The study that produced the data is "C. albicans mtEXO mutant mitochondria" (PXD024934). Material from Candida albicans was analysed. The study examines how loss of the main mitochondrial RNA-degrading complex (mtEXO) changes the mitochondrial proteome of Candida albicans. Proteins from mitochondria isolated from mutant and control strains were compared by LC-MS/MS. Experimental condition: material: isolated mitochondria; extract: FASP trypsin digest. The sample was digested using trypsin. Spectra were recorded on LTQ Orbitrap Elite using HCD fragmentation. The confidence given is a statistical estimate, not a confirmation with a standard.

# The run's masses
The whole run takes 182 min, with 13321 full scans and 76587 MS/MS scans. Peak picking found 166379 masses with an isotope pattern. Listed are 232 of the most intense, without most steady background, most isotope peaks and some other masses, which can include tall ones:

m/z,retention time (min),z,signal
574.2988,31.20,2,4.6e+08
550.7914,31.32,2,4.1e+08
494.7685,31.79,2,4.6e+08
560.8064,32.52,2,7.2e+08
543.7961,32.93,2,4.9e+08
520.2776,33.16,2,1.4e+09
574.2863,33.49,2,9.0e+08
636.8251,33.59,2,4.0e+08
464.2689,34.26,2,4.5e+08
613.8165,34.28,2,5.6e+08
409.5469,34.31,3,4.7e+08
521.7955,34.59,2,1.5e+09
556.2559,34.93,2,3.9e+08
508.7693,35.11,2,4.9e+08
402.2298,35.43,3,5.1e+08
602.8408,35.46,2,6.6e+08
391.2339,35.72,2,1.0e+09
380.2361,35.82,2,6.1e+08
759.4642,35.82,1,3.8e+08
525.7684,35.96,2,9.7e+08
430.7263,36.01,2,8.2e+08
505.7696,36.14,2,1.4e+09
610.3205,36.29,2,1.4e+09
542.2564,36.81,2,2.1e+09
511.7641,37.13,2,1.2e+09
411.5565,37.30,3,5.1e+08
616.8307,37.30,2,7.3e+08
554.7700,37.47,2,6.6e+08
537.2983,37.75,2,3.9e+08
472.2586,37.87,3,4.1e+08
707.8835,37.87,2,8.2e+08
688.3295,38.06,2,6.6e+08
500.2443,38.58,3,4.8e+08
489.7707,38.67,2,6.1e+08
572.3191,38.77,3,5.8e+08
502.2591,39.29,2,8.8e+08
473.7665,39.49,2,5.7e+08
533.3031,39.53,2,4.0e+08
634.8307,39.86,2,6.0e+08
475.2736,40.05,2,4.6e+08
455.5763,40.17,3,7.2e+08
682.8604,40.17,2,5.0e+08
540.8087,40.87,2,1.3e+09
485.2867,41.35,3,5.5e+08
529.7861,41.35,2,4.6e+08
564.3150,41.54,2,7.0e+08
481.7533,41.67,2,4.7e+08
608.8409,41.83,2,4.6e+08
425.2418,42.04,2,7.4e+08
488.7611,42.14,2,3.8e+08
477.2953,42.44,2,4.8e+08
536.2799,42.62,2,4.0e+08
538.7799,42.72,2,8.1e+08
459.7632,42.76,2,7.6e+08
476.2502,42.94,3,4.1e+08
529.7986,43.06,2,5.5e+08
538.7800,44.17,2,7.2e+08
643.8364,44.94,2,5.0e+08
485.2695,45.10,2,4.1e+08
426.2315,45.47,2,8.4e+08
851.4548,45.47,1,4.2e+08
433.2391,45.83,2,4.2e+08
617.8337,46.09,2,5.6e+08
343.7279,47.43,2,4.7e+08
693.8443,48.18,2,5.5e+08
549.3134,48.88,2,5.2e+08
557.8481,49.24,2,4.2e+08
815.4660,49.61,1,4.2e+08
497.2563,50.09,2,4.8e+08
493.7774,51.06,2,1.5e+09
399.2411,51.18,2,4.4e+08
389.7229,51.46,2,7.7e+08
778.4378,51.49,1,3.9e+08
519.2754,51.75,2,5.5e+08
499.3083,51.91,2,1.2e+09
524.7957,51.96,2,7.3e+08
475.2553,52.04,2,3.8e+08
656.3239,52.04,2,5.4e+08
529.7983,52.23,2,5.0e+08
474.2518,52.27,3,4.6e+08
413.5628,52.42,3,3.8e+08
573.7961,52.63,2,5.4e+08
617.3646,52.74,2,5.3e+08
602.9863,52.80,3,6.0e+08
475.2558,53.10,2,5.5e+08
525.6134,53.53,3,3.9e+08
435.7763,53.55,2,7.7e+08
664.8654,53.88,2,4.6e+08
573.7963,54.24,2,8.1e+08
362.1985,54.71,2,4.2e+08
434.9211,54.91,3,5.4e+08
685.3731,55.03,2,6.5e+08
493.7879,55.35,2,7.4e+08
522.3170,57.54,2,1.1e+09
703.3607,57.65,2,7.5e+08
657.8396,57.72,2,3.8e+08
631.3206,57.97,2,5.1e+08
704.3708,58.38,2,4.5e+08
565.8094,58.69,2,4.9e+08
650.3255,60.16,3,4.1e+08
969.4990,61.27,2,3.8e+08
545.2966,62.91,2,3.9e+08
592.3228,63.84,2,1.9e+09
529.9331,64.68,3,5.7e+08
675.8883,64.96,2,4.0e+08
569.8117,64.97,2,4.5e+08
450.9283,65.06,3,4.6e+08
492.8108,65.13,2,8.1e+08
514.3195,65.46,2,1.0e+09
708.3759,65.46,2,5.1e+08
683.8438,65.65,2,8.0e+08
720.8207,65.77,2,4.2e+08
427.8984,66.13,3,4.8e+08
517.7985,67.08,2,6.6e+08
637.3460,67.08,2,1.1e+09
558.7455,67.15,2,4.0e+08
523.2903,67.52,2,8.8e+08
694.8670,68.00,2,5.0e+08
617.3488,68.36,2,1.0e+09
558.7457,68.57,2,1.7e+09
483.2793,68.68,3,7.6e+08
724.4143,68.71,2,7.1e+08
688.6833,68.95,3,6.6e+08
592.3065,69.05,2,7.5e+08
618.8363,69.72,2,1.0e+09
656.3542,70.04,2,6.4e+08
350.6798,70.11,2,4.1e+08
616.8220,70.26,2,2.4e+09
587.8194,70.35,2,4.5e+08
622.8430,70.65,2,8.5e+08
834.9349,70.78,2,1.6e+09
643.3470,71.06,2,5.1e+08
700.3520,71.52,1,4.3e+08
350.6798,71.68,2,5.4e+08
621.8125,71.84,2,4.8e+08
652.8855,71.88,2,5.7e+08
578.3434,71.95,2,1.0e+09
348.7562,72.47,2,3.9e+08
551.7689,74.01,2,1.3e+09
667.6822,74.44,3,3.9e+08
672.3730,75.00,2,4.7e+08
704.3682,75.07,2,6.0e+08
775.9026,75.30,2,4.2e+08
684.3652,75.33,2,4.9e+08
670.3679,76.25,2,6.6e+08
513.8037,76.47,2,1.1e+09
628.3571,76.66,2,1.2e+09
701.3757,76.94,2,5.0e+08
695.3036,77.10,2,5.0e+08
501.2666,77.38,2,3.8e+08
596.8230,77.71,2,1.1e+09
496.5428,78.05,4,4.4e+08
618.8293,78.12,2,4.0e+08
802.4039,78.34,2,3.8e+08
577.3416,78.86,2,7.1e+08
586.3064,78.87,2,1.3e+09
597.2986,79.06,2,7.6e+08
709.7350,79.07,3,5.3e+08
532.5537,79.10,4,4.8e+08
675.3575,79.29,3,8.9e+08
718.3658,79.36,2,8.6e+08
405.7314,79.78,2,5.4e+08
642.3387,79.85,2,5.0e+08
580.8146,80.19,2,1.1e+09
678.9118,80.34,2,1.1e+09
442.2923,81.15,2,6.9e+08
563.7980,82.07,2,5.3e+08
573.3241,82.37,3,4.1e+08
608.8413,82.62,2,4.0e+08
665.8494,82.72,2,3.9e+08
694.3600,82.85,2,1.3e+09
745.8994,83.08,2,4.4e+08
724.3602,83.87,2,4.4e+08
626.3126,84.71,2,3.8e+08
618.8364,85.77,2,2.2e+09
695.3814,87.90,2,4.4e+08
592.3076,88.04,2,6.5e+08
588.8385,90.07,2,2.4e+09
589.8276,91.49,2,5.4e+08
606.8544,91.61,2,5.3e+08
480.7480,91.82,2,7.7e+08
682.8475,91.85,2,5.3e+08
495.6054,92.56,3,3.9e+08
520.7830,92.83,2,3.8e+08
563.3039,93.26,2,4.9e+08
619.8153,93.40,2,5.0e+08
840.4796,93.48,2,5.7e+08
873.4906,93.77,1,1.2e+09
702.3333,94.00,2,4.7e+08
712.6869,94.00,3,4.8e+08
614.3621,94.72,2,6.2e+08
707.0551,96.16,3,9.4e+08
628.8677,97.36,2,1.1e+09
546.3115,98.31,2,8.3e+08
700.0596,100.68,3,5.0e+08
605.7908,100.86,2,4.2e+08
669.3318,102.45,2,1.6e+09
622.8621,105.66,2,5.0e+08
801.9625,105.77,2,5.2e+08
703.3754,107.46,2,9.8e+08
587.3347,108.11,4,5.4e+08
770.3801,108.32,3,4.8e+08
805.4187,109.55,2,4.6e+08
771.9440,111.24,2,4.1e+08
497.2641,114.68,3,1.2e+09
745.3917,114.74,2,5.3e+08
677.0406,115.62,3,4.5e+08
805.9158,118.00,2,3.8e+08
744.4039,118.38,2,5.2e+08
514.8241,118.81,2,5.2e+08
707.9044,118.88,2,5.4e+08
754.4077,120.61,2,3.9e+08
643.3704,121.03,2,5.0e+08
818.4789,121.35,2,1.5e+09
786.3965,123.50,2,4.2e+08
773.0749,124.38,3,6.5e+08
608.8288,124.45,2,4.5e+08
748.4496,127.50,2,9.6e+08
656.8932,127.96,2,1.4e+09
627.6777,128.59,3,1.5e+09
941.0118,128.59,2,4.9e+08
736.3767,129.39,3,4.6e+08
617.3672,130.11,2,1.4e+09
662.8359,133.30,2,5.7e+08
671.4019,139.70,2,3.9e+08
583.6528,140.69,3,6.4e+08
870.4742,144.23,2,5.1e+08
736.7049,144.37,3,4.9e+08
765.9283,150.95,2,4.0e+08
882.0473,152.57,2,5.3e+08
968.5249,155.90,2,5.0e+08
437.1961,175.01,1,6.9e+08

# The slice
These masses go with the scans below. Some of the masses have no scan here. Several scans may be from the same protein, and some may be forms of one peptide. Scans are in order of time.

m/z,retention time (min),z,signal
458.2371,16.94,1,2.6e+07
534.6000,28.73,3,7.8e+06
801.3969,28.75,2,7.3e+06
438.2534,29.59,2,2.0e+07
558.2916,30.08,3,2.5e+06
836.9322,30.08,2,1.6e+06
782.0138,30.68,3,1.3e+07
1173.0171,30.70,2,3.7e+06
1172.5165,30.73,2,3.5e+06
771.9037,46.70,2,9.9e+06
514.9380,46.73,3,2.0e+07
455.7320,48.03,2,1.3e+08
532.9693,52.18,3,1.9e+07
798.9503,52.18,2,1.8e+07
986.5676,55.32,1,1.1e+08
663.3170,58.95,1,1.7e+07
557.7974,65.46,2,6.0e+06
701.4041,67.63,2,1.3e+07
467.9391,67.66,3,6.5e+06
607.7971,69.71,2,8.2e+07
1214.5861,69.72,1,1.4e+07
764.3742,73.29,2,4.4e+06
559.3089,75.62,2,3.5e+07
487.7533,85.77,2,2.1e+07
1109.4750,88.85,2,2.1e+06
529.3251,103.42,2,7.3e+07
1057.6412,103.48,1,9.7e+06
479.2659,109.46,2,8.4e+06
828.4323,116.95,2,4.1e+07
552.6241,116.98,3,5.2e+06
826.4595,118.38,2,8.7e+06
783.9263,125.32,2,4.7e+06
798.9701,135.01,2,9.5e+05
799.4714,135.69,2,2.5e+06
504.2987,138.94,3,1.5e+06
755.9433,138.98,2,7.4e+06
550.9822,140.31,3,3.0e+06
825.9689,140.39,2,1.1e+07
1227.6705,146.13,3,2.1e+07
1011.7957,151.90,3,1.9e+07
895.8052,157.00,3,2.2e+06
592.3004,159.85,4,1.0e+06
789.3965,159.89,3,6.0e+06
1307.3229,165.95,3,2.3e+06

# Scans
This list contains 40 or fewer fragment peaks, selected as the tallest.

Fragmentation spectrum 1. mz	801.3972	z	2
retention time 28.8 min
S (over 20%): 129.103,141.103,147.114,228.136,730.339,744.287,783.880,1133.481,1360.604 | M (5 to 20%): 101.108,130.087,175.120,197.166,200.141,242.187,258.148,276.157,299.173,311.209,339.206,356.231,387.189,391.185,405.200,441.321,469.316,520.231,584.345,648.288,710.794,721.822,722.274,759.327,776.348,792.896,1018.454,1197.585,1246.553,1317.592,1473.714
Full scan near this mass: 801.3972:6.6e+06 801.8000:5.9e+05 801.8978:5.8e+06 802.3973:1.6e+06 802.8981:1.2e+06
Best candidate: KLNIDNQQQDEEK
Assignment confidence: 0.99
Peak assignments: y(1) +K at 147.114 | y(2) +E at 276.157 | y(3) +E at 405.200 | y(4) +D at 520.231 | y(5) +Q at 648.288 | y(6) +Q at 776.348 | y(8) +NQ at 1018.454 | y(9) +D at 1133.481 | y(10) +I at 1246.553 | y(11) +N at 1360.604 | b(2) +KL at 242.187 | b(3) +N at 356.231 | b(4) +I at 469.316 | b(5) +D at 584.345 | b(10) at 1197.585 | y(1)-H2O at 129.103 | y(1)-NH3 at 130.087 | y(2)-H2O at 258.148 | y(3)-H2O at 387.189 | y(6)-NH3 at 759.327 | b(3)-NH3 at 339.206 | a(1) at 101.108 | a(4) at 441.321 | LN-CO internal at 200.141 | LN internal at 228.136

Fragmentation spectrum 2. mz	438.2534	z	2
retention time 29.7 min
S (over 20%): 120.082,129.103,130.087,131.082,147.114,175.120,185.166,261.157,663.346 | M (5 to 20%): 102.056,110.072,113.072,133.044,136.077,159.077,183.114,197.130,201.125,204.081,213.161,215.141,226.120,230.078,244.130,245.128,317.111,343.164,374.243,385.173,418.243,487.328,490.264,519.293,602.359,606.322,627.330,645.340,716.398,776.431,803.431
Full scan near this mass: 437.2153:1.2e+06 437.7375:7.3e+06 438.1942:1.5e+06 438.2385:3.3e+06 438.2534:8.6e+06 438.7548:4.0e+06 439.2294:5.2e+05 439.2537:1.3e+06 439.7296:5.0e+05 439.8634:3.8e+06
Best candidate: VLGSTGVSR
Assignment confidence: 0.99
Peak assignments: y(1) +R at 175.120 | y(4) +GVS at 418.243 | y(5) +T at 519.293 | y(6) +S at 606.322 | y(7) +G at 663.346 | y(8) +L at 776.431 | b(2) +VL at 213.161 | y(2)-NH3 at 245.128 | y(7)-H2O at 645.340 | a(2) at 185.166 | GVS-H2O internal at 226.120 | GVS internal at 244.130
Probably mixed in: ASNDLINK (2+, m/z 437.74): y(1) at 147.114 | b(2) at 159.077 | y(2) at 261.157 | y(3) at 374.243 | y(4) at 487.328 | y(6) at 716.398 | y(7) at 803.431

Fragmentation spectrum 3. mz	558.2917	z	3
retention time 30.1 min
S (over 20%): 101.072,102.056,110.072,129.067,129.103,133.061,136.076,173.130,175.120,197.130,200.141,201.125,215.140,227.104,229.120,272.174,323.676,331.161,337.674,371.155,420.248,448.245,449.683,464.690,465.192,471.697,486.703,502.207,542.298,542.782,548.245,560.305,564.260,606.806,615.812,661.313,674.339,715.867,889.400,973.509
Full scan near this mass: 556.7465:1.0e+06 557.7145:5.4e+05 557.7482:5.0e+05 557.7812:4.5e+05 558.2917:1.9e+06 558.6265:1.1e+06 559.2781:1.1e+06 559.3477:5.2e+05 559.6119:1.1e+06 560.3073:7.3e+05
Best candidate: EISIEQSEDNKKPR
Assignment confidence: 0.90
Peak assignments: y(1) +R at 175.120 | y(2) +P at 272.174 | y(8) at 973.509 | y(10)²⁺ +EQ at 615.812 | y(12)²⁺ +SI at 715.867 | y(9)-NH3²⁺ at 542.782 | y(10)-H2O²⁺ at 606.806 | a(1) at 102.056 | a(2) at 215.140 | immonium Q at 101.072
Probably mixed in: RPGHPEINNPNMSGR (3+, m/z 559.28): b(4) at 448.245 | y(5) at 564.260 | y(6) at 661.313 | b(6) at 674.339 | y(8) at 889.400

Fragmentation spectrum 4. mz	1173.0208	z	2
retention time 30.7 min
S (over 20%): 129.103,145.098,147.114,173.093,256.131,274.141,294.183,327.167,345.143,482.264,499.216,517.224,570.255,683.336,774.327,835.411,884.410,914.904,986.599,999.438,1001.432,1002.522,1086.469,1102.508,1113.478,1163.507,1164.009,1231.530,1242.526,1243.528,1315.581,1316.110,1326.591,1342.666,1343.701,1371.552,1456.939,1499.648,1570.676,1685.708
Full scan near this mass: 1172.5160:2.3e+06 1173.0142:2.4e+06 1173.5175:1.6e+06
Best candidate: TATAGDAADAKEENDNSSNSTFK at M+1
Assignment confidence: 0.99
Peak assignments: y(1) +K at 147.114 | y(2) +F at 294.183 | y(4) +ST at 482.264 | y(6) +SN at 683.336 | y(8) +NS at 884.410 | y(9) +D at 999.438 | y(10) +N at 1113.478 | y(11) +E at 1242.526 | y(12) +E at 1371.552 | y(13) +K at 1499.648 | y(14) +A at 1570.676 | y(15) +D at 1685.708 | y(21)²⁺ at 1086.469 | b(2) +TA at 173.093 | b(3) +T at 274.141 | b(6) +AGD at 517.224 | b(9) +AAD at 774.327 | b(12) +AKE at 1102.508 | b(13) +E at 1231.530 | y(1)-H2O at 129.103 | b(3)-H2O at 256.131 | b(4)-H2O at 327.167 | b(6)-H2O at 499.216 | b(7)-H2O at 570.255 | a(2) at 145.098 | precursor-H2O²⁺ at 1163.507 | precursor-NH3²⁺ at 1164.009 | TAGD internal at 345.143 | y(11) isotope at 1243.528

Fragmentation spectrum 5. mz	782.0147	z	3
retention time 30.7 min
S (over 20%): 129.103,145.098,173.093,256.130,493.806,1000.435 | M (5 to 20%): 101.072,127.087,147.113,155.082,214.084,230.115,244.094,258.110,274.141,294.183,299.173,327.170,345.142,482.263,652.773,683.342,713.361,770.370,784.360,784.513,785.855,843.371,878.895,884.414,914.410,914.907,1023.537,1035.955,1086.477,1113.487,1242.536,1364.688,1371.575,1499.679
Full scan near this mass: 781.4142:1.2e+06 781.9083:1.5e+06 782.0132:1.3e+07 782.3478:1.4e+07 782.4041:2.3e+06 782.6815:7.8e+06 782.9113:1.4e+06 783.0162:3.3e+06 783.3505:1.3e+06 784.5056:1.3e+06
Best candidate: TATAGDAADAKEENDNSSNSTFK
Assignment confidence: 0.99
Peak assignments: y(1) +K at 147.113 | y(2) +F at 294.183 | y(4) +ST at 482.263 | y(6) +SN at 683.342 | y(7) +S at 770.370 | y(8) +N at 884.414 | y(10) +ND at 1113.487 | y(11) +E at 1242.536 | y(12) +E at 1371.575 | y(13) +K at 1499.679 | y(14)²⁺ +A at 785.855 | y(15)²⁺ +D at 843.371 | y(16)²⁺ +A at 878.895 | y(17)²⁺ +A at 914.410 | y(19)²⁺ +GD at 1000.435 | y(20)²⁺ +A at 1035.955 | y(21)²⁺ +T at 1086.477 | b(2) +TA at 173.093 | b(3) +T at 274.141 | y(1)-H2O at 129.103 | b(2)-H2O at 155.082 | b(3)-H2O at 256.130 | b(4)-H2O at 327.170 | a(2) at 145.098 | TAG internal at 230.115 | EN internal at 244.094 | DAA internal at 258.110 | TAGD internal at 345.142 | y(17)²⁺ isotope at 914.907

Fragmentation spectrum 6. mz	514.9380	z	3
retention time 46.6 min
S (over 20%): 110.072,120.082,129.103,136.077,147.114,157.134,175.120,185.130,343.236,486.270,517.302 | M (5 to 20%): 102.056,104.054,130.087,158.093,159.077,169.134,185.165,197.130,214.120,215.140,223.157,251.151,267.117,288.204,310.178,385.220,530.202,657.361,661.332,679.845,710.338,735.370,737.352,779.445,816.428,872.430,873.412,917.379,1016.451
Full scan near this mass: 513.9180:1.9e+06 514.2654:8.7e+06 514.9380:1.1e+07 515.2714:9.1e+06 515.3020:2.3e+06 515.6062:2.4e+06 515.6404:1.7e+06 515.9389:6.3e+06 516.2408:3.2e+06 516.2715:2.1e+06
Best candidate: AIVNATTHYNDPVK
Assignment confidence: 0.90
Peak assignments: y(1) +K at 147.114 | y(3) +PV at 343.236 | y(6) +YND at 735.370 | y(7) +H at 872.430 | y(12)²⁺ at 679.845 | b(2) +AI at 185.130 | y(1)-H2O at 129.103 | y(1)-NH3 at 130.087 | a(2) at 157.134 | PV-CO internal at 169.134 | PV internal at 197.130 | VN internal at 214.120 | HYND internal at 530.202 | immonium H at 110.072 | immonium Y at 136.077

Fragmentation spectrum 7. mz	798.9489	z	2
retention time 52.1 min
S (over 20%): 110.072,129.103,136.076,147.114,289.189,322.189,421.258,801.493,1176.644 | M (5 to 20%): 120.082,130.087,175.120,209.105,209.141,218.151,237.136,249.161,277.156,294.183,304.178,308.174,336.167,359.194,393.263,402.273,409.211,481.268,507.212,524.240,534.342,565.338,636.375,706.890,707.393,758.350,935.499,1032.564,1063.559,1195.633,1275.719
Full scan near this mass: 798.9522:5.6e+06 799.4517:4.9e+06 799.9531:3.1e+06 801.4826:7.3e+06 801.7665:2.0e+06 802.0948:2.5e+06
Best candidate: IAHVIQNNAAYIAAK
Assignment confidence: 0.99
Peak assignments: y(1) +K at 147.114 | y(2) +A at 218.151 | y(3) +A at 289.189 | y(4) +I at 402.273 | y(5) +Y at 565.338 | y(6) +A at 636.375 | y(9) +NNA at 935.499 | y(10) +Q at 1063.559 | y(11) +I at 1176.644 | y(12) +V at 1275.719 | y(13)²⁺ +H at 706.890 | b(3) +IAH at 322.189 | b(4) +V at 421.258 | b(5) +I at 534.342 | b(9)²⁺ at 481.268 | b(10) +A at 1032.564 | b(11) +Y at 1195.633 | y(1)-H2O at 129.103 | y(1)-NH3 at 130.087 | b(3)-H2O at 304.178 | a(4) at 393.263 | AH internal at 209.105 | HV-CO internal at 209.141 | HV internal at 237.136 | YI-CO internal at 249.161 | YI internal at 277.156 | AHV internal at 308.174 | immonium H at 110.072 | immonium Y at 136.076 | y(13)²⁺ isotope at 707.393

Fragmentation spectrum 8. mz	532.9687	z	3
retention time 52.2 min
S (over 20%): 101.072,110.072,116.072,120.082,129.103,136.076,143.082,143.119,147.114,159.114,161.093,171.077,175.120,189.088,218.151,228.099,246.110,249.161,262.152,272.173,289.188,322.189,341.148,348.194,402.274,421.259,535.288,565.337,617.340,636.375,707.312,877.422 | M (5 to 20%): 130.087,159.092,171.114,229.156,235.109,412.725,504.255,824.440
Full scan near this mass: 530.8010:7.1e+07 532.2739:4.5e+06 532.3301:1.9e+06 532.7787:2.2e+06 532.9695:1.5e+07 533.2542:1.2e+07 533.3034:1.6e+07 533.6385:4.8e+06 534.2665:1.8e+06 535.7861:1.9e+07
Same neutral mass as scan 7, at another charge and at about the same time. Recurring here: that scan's b(3), b(4), y(1), y(2), y(3), y(4), y(5) and y(6).
Best candidate: IAHVIQNNAAYIAAK
Assignment confidence: 0.99
Peak assignments: y(1) +K at 147.114 | y(2) +A at 218.151 | y(3) +A at 289.188 | y(4) +I at 402.274 | y(5) +Y at 565.337 | y(6) +A at 636.375 | b(3) +IAH at 322.189 | b(4) +V at 421.259 | y(1)-H2O at 129.103 | y(1)-NH3 at 130.087 | AYI internal at 348.194 | immonium Q at 101.072 | immonium H at 110.072 | immonium Y at 136.076

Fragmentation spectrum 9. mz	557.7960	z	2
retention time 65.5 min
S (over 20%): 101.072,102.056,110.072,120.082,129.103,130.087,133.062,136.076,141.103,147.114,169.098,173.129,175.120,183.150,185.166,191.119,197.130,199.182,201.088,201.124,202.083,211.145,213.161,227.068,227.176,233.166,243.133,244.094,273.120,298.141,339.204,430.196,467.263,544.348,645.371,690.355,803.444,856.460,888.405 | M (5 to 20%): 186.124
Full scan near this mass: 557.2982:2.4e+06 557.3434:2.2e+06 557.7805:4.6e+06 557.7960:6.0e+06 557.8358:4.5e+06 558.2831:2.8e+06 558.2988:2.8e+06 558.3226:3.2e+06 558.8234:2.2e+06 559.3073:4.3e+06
Best candidate: IINVDYSYK
Assignment confidence: 0.90
Peak assignments: y(1) +K at 147.114 | y(7) at 888.405 | b(2) +II at 227.176 | y(1)-H2O at 129.103 | y(1)-NH3 at 130.087 | a(2) at 199.182 | immonium Y at 136.076

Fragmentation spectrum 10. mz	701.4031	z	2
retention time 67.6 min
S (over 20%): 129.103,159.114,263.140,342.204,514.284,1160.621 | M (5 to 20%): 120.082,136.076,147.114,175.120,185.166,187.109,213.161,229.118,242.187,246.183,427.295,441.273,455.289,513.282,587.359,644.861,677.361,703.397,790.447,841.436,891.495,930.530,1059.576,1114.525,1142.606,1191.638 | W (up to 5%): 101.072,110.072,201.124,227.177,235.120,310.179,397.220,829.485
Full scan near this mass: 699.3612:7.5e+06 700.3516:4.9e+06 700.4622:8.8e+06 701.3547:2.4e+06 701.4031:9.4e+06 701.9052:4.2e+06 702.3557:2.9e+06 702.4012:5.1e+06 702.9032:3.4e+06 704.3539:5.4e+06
Best candidate: LKTETEIVELAR
Assignment confidence: 0.99
Peak assignments: y(1) +R at 175.120 | y(5) at 587.359 | y(7) +EI at 829.485 | y(8) +T at 930.530 | y(9) +E at 1059.576 | y(10) +T at 1160.621 | y(11)²⁺ +K at 644.861 | b(2) +LK at 242.187 | y(10)-H2O at 1142.606 | b(9)-H2O²⁺ at 513.282 | EIV internal at 342.204 | IVEL internal at 455.289
Probably mixed in: IVTAQTISGTGSLR (2+, m/z 702.40): b(2) at 213.161 | y(7) at 677.361 | y(8) at 790.447 | y(9) at 891.495 | y(12) at 1191.638

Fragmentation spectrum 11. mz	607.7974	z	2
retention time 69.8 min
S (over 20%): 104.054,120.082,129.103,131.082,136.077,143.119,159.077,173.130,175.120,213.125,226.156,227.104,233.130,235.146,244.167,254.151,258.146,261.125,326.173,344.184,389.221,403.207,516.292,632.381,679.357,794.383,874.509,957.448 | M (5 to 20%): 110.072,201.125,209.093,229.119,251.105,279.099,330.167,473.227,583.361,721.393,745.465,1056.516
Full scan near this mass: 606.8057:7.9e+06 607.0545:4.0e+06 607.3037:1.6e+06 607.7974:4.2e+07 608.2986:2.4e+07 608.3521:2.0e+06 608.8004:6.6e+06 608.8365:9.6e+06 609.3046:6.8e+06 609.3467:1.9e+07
Best candidate: SAVYDYLNNR
Assignment confidence: 0.99
Peak assignments: y(1) +R at 175.120 | y(3) +NN at 403.207 | y(4) +L at 516.292 | y(5) +Y at 679.357 | y(6) +D at 794.383 | y(7) +Y at 957.448 | y(8) +V at 1056.516 | b(2) +SA at 159.077 | b(3) +V at 258.146 | a(2) at 131.082 | YD-CO internal at 251.105 | YD internal at 279.099 | immonium Y at 136.077

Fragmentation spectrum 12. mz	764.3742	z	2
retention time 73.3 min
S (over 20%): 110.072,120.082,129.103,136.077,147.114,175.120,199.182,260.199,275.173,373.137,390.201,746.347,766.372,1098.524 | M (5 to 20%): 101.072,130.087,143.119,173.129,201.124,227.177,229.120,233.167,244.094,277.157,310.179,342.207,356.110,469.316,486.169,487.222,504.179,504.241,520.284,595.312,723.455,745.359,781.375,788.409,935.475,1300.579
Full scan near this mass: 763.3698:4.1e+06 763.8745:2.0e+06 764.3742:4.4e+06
Best candidate: IIDSPGYGEYGDLK at M+1
Assignment confidence: 0.99
Peak assignments: y(1) +K at 147.114 | y(2) +L at 260.199 | y(5) +YGD at 595.312 | y(7) +GE at 781.375 | y(10) +PGY at 1098.524 | y(12) +DS at 1300.579 | b(2) +II at 227.177 | b(3) +D at 342.207 | y(1)-H2O at 129.103 | y(1)-NH3 at 130.087 | a(2) at 199.182 | immonium Y at 136.077

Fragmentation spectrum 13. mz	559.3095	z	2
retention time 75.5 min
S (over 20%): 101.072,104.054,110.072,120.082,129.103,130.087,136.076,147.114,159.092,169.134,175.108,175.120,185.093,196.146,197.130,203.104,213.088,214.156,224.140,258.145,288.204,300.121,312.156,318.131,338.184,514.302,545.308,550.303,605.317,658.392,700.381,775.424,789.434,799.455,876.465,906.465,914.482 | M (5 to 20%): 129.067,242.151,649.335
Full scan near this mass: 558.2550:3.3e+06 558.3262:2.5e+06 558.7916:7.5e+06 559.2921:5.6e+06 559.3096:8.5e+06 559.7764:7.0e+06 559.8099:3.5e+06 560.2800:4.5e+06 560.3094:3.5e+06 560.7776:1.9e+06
Best candidate: QLSMIQEIR
Assignment confidence: 0.99
Peak assignments: y(1) +R at 175.120 | y(2) +I at 288.204 | y(4) +QE at 545.308 | y(5) +I at 658.392 | y(6) +M at 789.434 | y(7) +S at 876.465 | b(2) +QL at 242.151 | b(2)-H2O at 224.140 | b(3)-NH3 at 312.156 | a(1) at 101.072 | a(2) at 214.156 | precursor-H2O²⁺ at 550.303 | immonium M at 104.054
Probably mixed in: TTDVWPIER (2+, m/z 558.79): b(2) at 203.104 | b(3) at 318.131 | y(4) at 514.302 | y(5) at 700.381 | y(6) at 799.455 | y(7) at 914.482

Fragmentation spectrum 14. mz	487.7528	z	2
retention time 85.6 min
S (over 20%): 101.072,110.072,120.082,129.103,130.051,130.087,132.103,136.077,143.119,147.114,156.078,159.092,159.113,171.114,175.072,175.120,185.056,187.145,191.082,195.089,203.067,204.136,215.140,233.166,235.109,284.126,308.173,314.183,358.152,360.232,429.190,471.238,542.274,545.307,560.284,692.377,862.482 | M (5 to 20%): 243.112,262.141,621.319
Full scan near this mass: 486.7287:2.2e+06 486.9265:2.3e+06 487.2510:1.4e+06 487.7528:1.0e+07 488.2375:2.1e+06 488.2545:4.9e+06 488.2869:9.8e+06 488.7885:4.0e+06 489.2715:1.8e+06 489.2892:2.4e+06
Best candidate: DSVIGHYAL
Assignment confidence: 0.65
Peak assignments: y(1) +L at 132.103 | y(5) at 560.284 | b(2) +DS at 203.067 | b(2)-H2O at 185.056 | b(3)-H2O at 284.126 | a(2) at 175.072 | IGH internal at 308.173 | GHY internal at 358.152 | GHYA internal at 429.190 | IGHY internal at 471.238 | immonium H at 110.072 | immonium Y at 136.077

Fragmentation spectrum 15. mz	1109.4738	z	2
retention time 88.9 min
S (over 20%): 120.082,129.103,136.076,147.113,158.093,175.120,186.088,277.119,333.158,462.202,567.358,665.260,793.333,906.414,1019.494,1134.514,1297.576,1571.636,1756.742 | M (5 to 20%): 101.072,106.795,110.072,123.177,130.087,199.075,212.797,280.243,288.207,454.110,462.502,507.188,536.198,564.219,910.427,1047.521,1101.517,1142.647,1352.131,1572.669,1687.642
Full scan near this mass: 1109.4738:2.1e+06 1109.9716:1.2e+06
Best candidate: NAFEANNC[Carbamidomethyl]YDLIQTC[Carbamidomethyl]NDR
Assignment confidence: 0.99
Peak assignments: y(1) +R at 175.120 | y(4) +C[Carbamidomethyl]ND at 564.219 | y(5) +T at 665.260 | y(6) +Q at 793.333 | y(7) +I at 906.414 | y(8) +L at 1019.494 | y(9) +D at 1134.514 | y(10) +Y at 1297.576 | y(12) +NC[Carbamidomethyl] at 1571.636 | y(14) +AN at 1756.742 | b(2) +NA at 186.088 | b(3) +F at 333.158 | b(4) +E at 462.202 | a(2) at 158.093 | FE internal at 277.119 | immonium Q at 101.072 | immonium F at 120.082 | immonium Y at 136.076

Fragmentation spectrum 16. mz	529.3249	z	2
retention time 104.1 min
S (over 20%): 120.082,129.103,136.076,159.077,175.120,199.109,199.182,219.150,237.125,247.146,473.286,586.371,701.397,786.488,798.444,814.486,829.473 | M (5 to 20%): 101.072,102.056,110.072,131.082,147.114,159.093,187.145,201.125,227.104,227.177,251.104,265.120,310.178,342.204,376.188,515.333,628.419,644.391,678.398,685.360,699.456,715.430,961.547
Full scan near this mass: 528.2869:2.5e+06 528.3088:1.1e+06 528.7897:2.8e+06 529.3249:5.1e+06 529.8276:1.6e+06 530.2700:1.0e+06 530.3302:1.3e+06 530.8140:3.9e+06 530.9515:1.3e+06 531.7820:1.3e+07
Best candidate: SALSAILLNR
Assignment confidence: 0.99
Peak assignments: y(1) +R at 175.120 | y(4) +LLN at 515.333 | y(5) +I at 628.419 | y(6) +A at 699.456 | y(7) +S at 786.488 | b(2) +SA at 159.077 | a(2) at 131.082

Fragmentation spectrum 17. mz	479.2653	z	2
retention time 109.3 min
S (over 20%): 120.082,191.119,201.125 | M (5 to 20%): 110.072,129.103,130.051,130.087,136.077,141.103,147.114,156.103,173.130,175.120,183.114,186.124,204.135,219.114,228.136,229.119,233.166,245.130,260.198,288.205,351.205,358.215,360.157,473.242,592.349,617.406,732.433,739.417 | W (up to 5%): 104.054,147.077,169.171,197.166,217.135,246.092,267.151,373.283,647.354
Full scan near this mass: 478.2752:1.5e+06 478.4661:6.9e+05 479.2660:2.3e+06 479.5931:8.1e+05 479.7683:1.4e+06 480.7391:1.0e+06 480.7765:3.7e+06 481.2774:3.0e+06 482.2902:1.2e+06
Best candidate: AFFIGAFGK
Assignment confidence: 0.99
Peak assignments: y(1) +K at 147.114 | y(2) +G at 204.135 | y(3) +F at 351.205 | y(6) +IGA at 592.349 | y(7) +F at 739.417 | b(2) +AF at 219.114 | y(1)-H2O at 129.103 | y(1)-NH3 at 130.087 | y(2)-H2O at 186.124 | a(2) at 191.119 | immonium F at 120.082

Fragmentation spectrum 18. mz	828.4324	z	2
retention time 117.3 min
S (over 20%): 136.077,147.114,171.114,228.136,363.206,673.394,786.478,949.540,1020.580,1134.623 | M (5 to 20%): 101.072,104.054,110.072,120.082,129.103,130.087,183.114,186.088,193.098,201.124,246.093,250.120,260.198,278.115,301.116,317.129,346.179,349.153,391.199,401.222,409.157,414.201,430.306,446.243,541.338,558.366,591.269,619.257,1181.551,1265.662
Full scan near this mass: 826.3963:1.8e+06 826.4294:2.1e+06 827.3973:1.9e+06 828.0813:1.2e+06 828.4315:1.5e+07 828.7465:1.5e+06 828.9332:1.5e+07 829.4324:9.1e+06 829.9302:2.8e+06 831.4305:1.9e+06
Best candidate: LGGYMNAYIDQGLLK
Assignment confidence: 0.99
Peak assignments: y(1) +K at 147.114 | y(2) +L at 260.198 | y(4) +GL at 430.306 | y(5) +Q at 558.366 | y(6) +D at 673.394 | y(7) +I at 786.478 | y(8) +Y at 949.540 | y(9) +A at 1020.580 | y(10) +N at 1134.623 | y(11) +M at 1265.662 | b(2) +LG at 171.114 | b(3) +G at 228.136 | b(4) +Y at 391.199 | y(1)-H2O at 129.103 | y(1)-NH3 at 130.087 | y(5)-NH3 at 541.338 | b(6)-NH3 at 619.257 | a(4) at 363.206 | NA internal at 186.088 | MN internal at 246.093 | GGY internal at 278.115 | DQG internal at 301.116 | MNA internal at 317.129 | NAY internal at 349.153 | YMN internal at 409.157 | IDQG internal at 414.201 | immonium Q at 101.072 | immonium M at 104.054 | immonium Y at 136.077

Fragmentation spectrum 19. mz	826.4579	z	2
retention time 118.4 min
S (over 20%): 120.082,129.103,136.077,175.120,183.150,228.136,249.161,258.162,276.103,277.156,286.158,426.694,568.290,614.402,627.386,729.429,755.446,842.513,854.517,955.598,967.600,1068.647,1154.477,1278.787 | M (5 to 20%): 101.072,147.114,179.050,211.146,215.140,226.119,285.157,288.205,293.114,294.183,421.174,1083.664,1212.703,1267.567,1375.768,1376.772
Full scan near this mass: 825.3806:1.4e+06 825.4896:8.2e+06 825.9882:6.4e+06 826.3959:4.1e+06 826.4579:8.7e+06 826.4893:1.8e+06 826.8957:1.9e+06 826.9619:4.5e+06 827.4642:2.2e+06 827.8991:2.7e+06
Best candidate: IYYEQILN[Deamidated]NIVIR
Assignment confidence: 0.98
Peak assignments: y(1) +R at 175.120 | y(2) +I at 288.205 | y(5) +NIV at 614.402 | y(6) +N[Deamidated] at 729.429 | y(7) +L at 842.513 | y(8) +I at 955.598 | y(9) +Q at 1083.664 | y(10) +E at 1212.703 | y(11) +Y at 1375.768 | b(2) +IY at 277.156 | a(2) at 249.161 | NI internal at 228.136 | YE internal at 293.114 | YEQ internal at 421.174 | immonium Q at 101.072 | immonium Y at 136.077 | y(11) isotope at 1376.772

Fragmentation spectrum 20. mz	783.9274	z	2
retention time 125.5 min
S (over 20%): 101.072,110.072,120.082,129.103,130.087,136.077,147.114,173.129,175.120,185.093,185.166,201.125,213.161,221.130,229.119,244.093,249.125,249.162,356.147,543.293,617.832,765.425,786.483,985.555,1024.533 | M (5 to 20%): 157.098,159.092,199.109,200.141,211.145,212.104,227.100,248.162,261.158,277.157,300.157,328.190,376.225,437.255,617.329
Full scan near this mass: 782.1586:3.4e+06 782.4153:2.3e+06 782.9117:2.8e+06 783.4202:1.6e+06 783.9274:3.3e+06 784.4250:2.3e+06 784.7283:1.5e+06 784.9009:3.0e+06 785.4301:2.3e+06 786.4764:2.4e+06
Best candidate: VLYLTFMGVPNANK
Assignment confidence: 0.90
Peak assignments: y(1) +K at 147.114 | y(2) +N at 261.158 | y(5) +PNA at 543.293 | b(2) +VL at 213.161 | b(3) +Y at 376.225 | y(1)-H2O at 129.103 | y(1)-NH3 at 130.087 | a(2) at 185.166 | immonium F at 120.082 | immonium Y at 136.077

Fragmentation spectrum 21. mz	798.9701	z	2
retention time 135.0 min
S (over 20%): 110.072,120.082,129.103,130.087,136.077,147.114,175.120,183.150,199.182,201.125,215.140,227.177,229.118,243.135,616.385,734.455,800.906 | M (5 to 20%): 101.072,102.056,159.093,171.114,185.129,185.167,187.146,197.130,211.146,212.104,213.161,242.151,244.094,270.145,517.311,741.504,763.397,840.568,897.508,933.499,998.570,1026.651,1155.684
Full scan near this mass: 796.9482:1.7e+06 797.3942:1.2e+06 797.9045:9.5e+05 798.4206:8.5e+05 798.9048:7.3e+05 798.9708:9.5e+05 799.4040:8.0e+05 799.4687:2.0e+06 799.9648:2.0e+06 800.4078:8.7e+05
Best candidate: LIATSLTYPYITLK
Assignment confidence: 0.90
Peak assignments: y(1) +K at 147.114 | y(6) at 734.455 | y(7) +Y at 897.508 | y(8) +T at 998.570 | b(2) +LI at 227.177 | y(1)-H2O at 129.103 | y(1)-NH3 at 130.087 | a(2) at 199.182 | immonium Y at 136.077

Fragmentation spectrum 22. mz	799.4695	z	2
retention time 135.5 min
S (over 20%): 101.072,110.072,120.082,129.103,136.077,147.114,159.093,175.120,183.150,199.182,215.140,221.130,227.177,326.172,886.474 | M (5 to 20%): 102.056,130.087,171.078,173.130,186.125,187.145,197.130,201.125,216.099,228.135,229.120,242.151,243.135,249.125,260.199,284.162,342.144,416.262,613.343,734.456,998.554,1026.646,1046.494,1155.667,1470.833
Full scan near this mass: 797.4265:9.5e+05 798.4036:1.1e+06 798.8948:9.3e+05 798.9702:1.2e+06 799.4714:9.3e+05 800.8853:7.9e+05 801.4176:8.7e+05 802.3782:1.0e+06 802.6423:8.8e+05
Best candidate: LIATSLTYPYITLK at M+1
Assignment confidence: 0.75
Peak assignments: y(1) +K at 147.114 | y(2) +L at 260.199 | y(6) at 734.456 | y(8) +TY at 998.554 | b(2) +LI at 227.177 | y(1)-H2O at 129.103 | y(1)-NH3 at 130.087 | a(2) at 199.182 | immonium Y at 136.077

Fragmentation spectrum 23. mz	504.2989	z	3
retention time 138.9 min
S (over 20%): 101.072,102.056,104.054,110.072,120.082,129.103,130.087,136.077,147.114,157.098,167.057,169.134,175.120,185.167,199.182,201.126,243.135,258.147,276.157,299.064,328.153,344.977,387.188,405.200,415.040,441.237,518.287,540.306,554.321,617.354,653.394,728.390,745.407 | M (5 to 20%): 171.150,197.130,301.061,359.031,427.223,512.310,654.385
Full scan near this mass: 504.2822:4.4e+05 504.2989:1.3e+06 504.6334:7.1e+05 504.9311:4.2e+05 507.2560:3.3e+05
Best candidate: VPTELLIQVIEEK
Assignment confidence: 0.99
Peak assignments: y(1) +K at 147.114 | y(2) +E at 276.157 | y(3) +E at 405.200 | y(4) +I at 518.287 | y(5) +V at 617.354 | y(6) +Q at 745.407 | b(2) +VP at 197.130 | b(4) +TE at 427.223 | b(5) +L at 540.306 | b(6) +L at 653.394 | y(1)-H2O at 129.103 | y(1)-NH3 at 130.087 | y(2)-H2O at 258.147 | y(3)-H2O at 387.188 | y(6)-NH3 at 728.390 | a(2) at 169.134 | a(5) at 512.310 | PTE internal at 328.153 | PTEL internal at 441.237 | PTELL internal at 554.321 | immonium Q at 101.072 | immonium E at 102.056

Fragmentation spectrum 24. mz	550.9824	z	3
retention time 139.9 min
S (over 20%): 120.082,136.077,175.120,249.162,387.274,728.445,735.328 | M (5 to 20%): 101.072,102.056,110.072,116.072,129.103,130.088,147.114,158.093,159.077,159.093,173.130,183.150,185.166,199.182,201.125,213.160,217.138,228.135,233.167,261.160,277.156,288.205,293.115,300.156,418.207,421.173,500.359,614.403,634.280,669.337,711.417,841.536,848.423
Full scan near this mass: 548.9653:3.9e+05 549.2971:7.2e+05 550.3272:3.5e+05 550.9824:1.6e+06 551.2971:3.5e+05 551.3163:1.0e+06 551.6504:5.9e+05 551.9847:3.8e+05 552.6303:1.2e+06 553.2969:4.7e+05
Against scan 19, this peptide measures about 0.98 Da lighter. The peaks in common include that scan's b(2), y(1), y(2) and y(5). Moved by the same mass: scan 19's y(6) to 728.445, y(7) to 841.536.
Best candidate: IYYEQILNNIVIR
Assignment confidence: 0.99
Peak assignments: y(1) +R at 175.120 | y(2) +I at 288.205 | y(3) +V at 387.274 | y(4) +I at 500.359 | y(5) +N at 614.403 | y(6) +N at 728.445 | y(7) +L at 841.536 | b(2) +IY at 277.156 | y(1)-NH3 at 158.093 | y(6)-NH3 at 711.417 | a(2) at 249.162 | IV-CO internal at 185.166 | IV internal at 213.160 | LN internal at 228.135 | YE internal at 293.115 | YEQ internal at 421.173 | immonium Q at 101.072 | immonium E at 102.056 | immonium Y at 136.077

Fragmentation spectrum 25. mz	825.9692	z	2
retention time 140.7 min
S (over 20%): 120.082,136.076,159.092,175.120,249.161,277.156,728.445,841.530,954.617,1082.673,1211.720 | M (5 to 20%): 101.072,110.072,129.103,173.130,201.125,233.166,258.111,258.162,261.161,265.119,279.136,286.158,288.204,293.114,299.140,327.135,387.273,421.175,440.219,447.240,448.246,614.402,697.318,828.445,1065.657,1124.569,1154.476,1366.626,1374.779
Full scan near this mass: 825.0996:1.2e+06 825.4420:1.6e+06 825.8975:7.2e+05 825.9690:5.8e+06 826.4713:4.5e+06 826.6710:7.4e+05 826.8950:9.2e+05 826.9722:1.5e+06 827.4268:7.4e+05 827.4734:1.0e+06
Same neutral mass as scan 24, in a different charge state. The peaks in common include scan 24's b(2), y(1), y(2), y(3), y(5), y(6) and y(7).
Best candidate: IYYEQILNNIVIR
Assignment confidence: 0.99
Peak assignments: y(1) +R at 175.120 | y(2) +I at 288.204 | y(3) +V at 387.273 | y(5) +NI at 614.402 | y(6) +N at 728.445 | y(7) +L at 841.530 | y(8) +I at 954.617 | y(9) +Q at 1082.673 | y(10) +E at 1211.720 | y(11) +Y at 1374.779 | b(2) +IY at 277.156 | b(3) +Y at 440.219 | b(5) +EQ at 697.318 | a(2) at 249.161 | EQ internal at 258.111 | YE-CO internal at 265.119 | YE internal at 293.114 | YY-CO internal at 299.140 | YY internal at 327.135 | YEQ internal at 421.175 | immonium Q at 101.072 | immonium Y at 136.076

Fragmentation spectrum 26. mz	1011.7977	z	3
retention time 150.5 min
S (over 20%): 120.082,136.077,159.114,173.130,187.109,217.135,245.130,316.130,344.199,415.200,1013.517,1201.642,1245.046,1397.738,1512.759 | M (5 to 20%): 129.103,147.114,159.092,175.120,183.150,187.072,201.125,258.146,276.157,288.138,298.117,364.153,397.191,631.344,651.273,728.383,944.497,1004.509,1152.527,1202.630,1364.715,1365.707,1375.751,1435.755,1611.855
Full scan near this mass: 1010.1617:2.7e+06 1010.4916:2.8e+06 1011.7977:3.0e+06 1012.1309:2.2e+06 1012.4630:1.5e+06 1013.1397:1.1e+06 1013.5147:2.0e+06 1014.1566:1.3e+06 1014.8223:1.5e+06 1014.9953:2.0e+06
Best candidate: unknown

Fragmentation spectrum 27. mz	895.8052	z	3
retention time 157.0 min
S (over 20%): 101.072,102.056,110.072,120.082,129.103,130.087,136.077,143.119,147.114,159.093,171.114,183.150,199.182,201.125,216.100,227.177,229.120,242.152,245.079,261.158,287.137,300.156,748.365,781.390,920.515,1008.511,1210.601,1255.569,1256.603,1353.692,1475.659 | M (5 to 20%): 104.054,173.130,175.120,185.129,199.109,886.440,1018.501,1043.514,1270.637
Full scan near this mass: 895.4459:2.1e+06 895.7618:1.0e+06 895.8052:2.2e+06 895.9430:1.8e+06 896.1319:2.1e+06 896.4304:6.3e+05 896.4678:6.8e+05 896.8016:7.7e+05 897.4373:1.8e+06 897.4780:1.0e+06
Best candidate: LITSSGLQDIAMTPTFLFSNANTNK at M+1
Assignment confidence: 0.80
Peak assignments: y(1) +K at 147.114 | y(2) +N at 261.158 | y(7) at 748.365 | y(9) +LF at 1008.511 | y(12) +PTF at 1353.692 | b(2) +LI at 227.177 | y(1)-H2O at 129.103 | y(1)-NH3 at 130.087 | a(2) at 199.182 | ANT internal at 287.137 | DIA internal at 300.156 | immonium Q at 101.072 | immonium M at 104.054 | immonium F at 120.082

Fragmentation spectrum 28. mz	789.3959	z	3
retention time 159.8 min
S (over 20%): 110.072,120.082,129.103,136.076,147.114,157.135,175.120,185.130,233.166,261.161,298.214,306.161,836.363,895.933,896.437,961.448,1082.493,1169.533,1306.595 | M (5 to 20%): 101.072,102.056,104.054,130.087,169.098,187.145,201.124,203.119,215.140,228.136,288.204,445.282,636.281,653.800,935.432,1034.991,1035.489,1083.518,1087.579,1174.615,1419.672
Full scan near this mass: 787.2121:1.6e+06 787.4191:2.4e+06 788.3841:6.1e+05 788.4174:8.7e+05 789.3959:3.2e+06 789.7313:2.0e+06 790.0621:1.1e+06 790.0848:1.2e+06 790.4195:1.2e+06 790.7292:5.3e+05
Best candidate: ALLFMGAGSVIHSFVAESQDMR
Assignment confidence: 0.99
Peak assignments: y(1) +R at 175.120 | y(2) +M at 306.161 | y(5) +SQD at 636.281 | y(7) +AE at 836.363 | y(8) +V at 935.432 | y(9) +F at 1082.493 | y(10) +S at 1169.533 | y(11) +H at 1306.595 | y(11)²⁺ at 653.800 | y(12) +I at 1419.672 | y(17)²⁺ at 895.933 | y(18)²⁺ +M at 961.448 | y(19)²⁺ +F at 1034.991 | b(2) +AL at 185.130 | b(3) +L at 298.214 | b(4) +F at 445.282 | a(2) at 157.135 | LF-CO internal at 233.166 | LF internal at 261.161 | immonium Q at 101.072 | immonium E at 102.056 | immonium M at 104.054 | immonium H at 110.072 | immonium F at 120.082 | y(17)²⁺ isotope at 896.437 | y(19)²⁺ isotope at 1035.489

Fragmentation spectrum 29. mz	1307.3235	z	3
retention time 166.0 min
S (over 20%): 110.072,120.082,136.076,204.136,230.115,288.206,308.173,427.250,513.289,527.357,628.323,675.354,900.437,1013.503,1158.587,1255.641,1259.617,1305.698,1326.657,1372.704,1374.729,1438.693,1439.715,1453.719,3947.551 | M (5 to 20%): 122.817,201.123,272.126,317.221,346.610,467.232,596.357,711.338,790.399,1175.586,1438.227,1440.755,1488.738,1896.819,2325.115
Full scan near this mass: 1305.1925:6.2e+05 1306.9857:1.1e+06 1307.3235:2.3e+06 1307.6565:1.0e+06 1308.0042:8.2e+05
Best candidate: IGHFTESQILEALGVDYIDESEVLTPADTVYHIDK at M+2
Assignment confidence: 0.90
Peak assignments: y(5) at 675.354 | y(10) at 1158.587 | y(11) +T at 1259.617 | y(12) +L at 1372.704 | b(3) +IGH at 308.173 | b(8) at 900.437 | b(9) +I at 1013.503 | b(11) +LE at 1255.641 | b(11)²⁺ at 628.323 | b(12) +A at 1326.657 | TV internal at 201.123 | GVD internal at 272.126 | immonium H at 110.072 | immonium F at 120.082 | immonium Y at 136.076

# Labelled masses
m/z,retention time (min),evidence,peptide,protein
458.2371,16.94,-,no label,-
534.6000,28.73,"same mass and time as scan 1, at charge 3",KLNIDNQQQDEEK,Mitochondrial thiamine pyrophosphate carrier 1 (Q5ANI2)
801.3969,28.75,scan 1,KLNIDNQQQDEEK,Mitochondrial thiamine pyrophosphate carrier 1 (Q5ANI2)
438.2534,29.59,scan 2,VLGSTGVSR,NAD5
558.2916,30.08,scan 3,EISIEQSEDNKKPR,PKH3
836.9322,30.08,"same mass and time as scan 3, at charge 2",EISIEQSEDNKKPR,PKH3
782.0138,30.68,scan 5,TATAGDAADAKEENDNSSNSTFK,Mitochondrial thiamine pyrophosphate carrier 1 (Q5ANI2)
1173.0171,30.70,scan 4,TATAGDAADAKEENDNSSNSTFK at M+1,Mitochondrial thiamine pyrophosphate carrier 1 (Q5ANI2)
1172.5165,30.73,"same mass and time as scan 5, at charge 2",TATAGDAADAKEENDNSSNSTFK,Mitochondrial thiamine pyrophosphate carrier 1 (Q5ANI2)
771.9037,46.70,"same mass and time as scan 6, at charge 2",AIVNATTHYNDPVK,SNZ1
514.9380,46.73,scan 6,AIVNATTHYNDPVK,SNZ1
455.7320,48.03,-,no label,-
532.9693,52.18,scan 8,IAHVIQNNAAYIAAK,Mitochondrial thiamine pyrophosphate carrier 1 (Q5ANI2)
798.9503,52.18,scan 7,IAHVIQNNAAYIAAK,Mitochondrial thiamine pyrophosphate carrier 1 (Q5ANI2)
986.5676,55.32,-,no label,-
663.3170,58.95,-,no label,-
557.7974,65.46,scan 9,IINVDYSYK,PKH3
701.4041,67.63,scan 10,LKTETEIVELAR,SNZ1
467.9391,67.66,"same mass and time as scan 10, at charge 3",LKTETEIVELAR,SNZ1
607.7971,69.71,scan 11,SAVYDYLNNR,NAD5
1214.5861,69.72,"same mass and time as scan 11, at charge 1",SAVYDYLNNR,NAD5
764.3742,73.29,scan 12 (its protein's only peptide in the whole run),IIDSPGYGEYGDLK at M+1,EngB-type G domain-containing protein (A0A1D8PF73) (rests on one peptide)
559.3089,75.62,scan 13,QLSMIQEIR,Mitochondrial thiamine pyrophosphate carrier 1 (Q5ANI2)
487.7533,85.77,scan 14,DSVIGHYAL (uncertain),"NAD5, if the peptide is right"
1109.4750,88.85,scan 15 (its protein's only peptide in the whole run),NAFEANNC[Carbamidomethyl]YDLIQTC[Carbamidomethyl]NDR,EngB-type G domain-containing protein (A0A1D8PF73) (rests on one peptide)
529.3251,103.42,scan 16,SALSAILLNR,NAD5
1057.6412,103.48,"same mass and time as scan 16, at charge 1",SALSAILLNR,NAD5
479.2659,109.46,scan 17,AFFIGAFGK,Mitochondrial thiamine pyrophosphate carrier 1 (Q5ANI2)
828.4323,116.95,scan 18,LGGYMNAYIDQGLLK,NAD5
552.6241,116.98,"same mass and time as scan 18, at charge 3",LGGYMNAYIDQGLLK,NAD5
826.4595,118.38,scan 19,IYYEQILN[Deamidated]NIVIR,NAD5
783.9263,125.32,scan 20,VLYLTFMGVPNANK,NAD5
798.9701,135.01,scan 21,LIATSLTYPYITLK,Mitochondrial thiamine pyrophosphate carrier 1 (Q5ANI2)
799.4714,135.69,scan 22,LIATSLTYPYITLK at M+1 (uncertain),"Mitochondrial thiamine pyrophosphate carrier 1 (Q5ANI2), if the peptide is right"
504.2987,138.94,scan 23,VPTELLIQVIEEK,SNZ1
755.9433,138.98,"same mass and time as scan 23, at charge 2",VPTELLIQVIEEK,SNZ1
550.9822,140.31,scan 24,IYYEQILNNIVIR,NAD5
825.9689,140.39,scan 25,IYYEQILNNIVIR,NAD5
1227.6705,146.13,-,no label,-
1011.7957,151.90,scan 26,no label,-
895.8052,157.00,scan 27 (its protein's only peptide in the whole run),LITSSGLQDIAMTPTFLFSNANTNK at M+1 (uncertain),"EngB-type G domain-containing protein (A0A1D8PF73), if the peptide is right (rests on one peptide)"
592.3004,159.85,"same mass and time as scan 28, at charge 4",ALLFMGAGSVIHSFVAESQDMR,NAD5
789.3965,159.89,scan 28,ALLFMGAGSVIHSFVAESQDMR,NAD5
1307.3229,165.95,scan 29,IGHFTESQILEALGVDYIDESEVLTPADTVYHIDK at M+2,SNZ1

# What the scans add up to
- Scans 1, 4, 5, 7, 8, 13, 17 and 21: 6 peptides of Mitochondrial thiamine pyrophosphate carrier 1 (CAALFM_C304630WA, Q5ANI2). These scans cover residues 66-80, 170-192, 248-270 and 279-300 of its 363 residues. Scan 22 may belong here too.
- Scans 2, 11, 16, 18, 19, 20, 24, 25 and 28: 7 peptides of NADH-ubiquinone oxidoreductase chain 5 (NAD5, Q9B8C9). These scans cover residues 118-127, 292-313, 384-397, 483-505 and 510-533 of its 552 residues. Scan 14 may belong here too.
- Scans 3 and 9: 2 peptides of non-specific serine/threonine protein kinase (PKH3, A0A1D8PPB9). These scans cover residues 278-286 and 781-794 of its 861 residues.
- Scans 6, 10, 23 and 29: 4 peptides of pyridoxal 5'-phosphate synthase (glutamine hydrolyzing) (SNZ1, Q5AIA6). These scans cover residues 81-115, 174-185, 189-201 and 248-261 of its 292 residues.
- Scans 12 and 15: 2 peptides of EngB-type G domain-containing protein (CAALFM_C111560CA, A0A1D8PF73). These scans cover residues 215-228 and 292-309 of its 363 residues. Scan 27 may belong here too.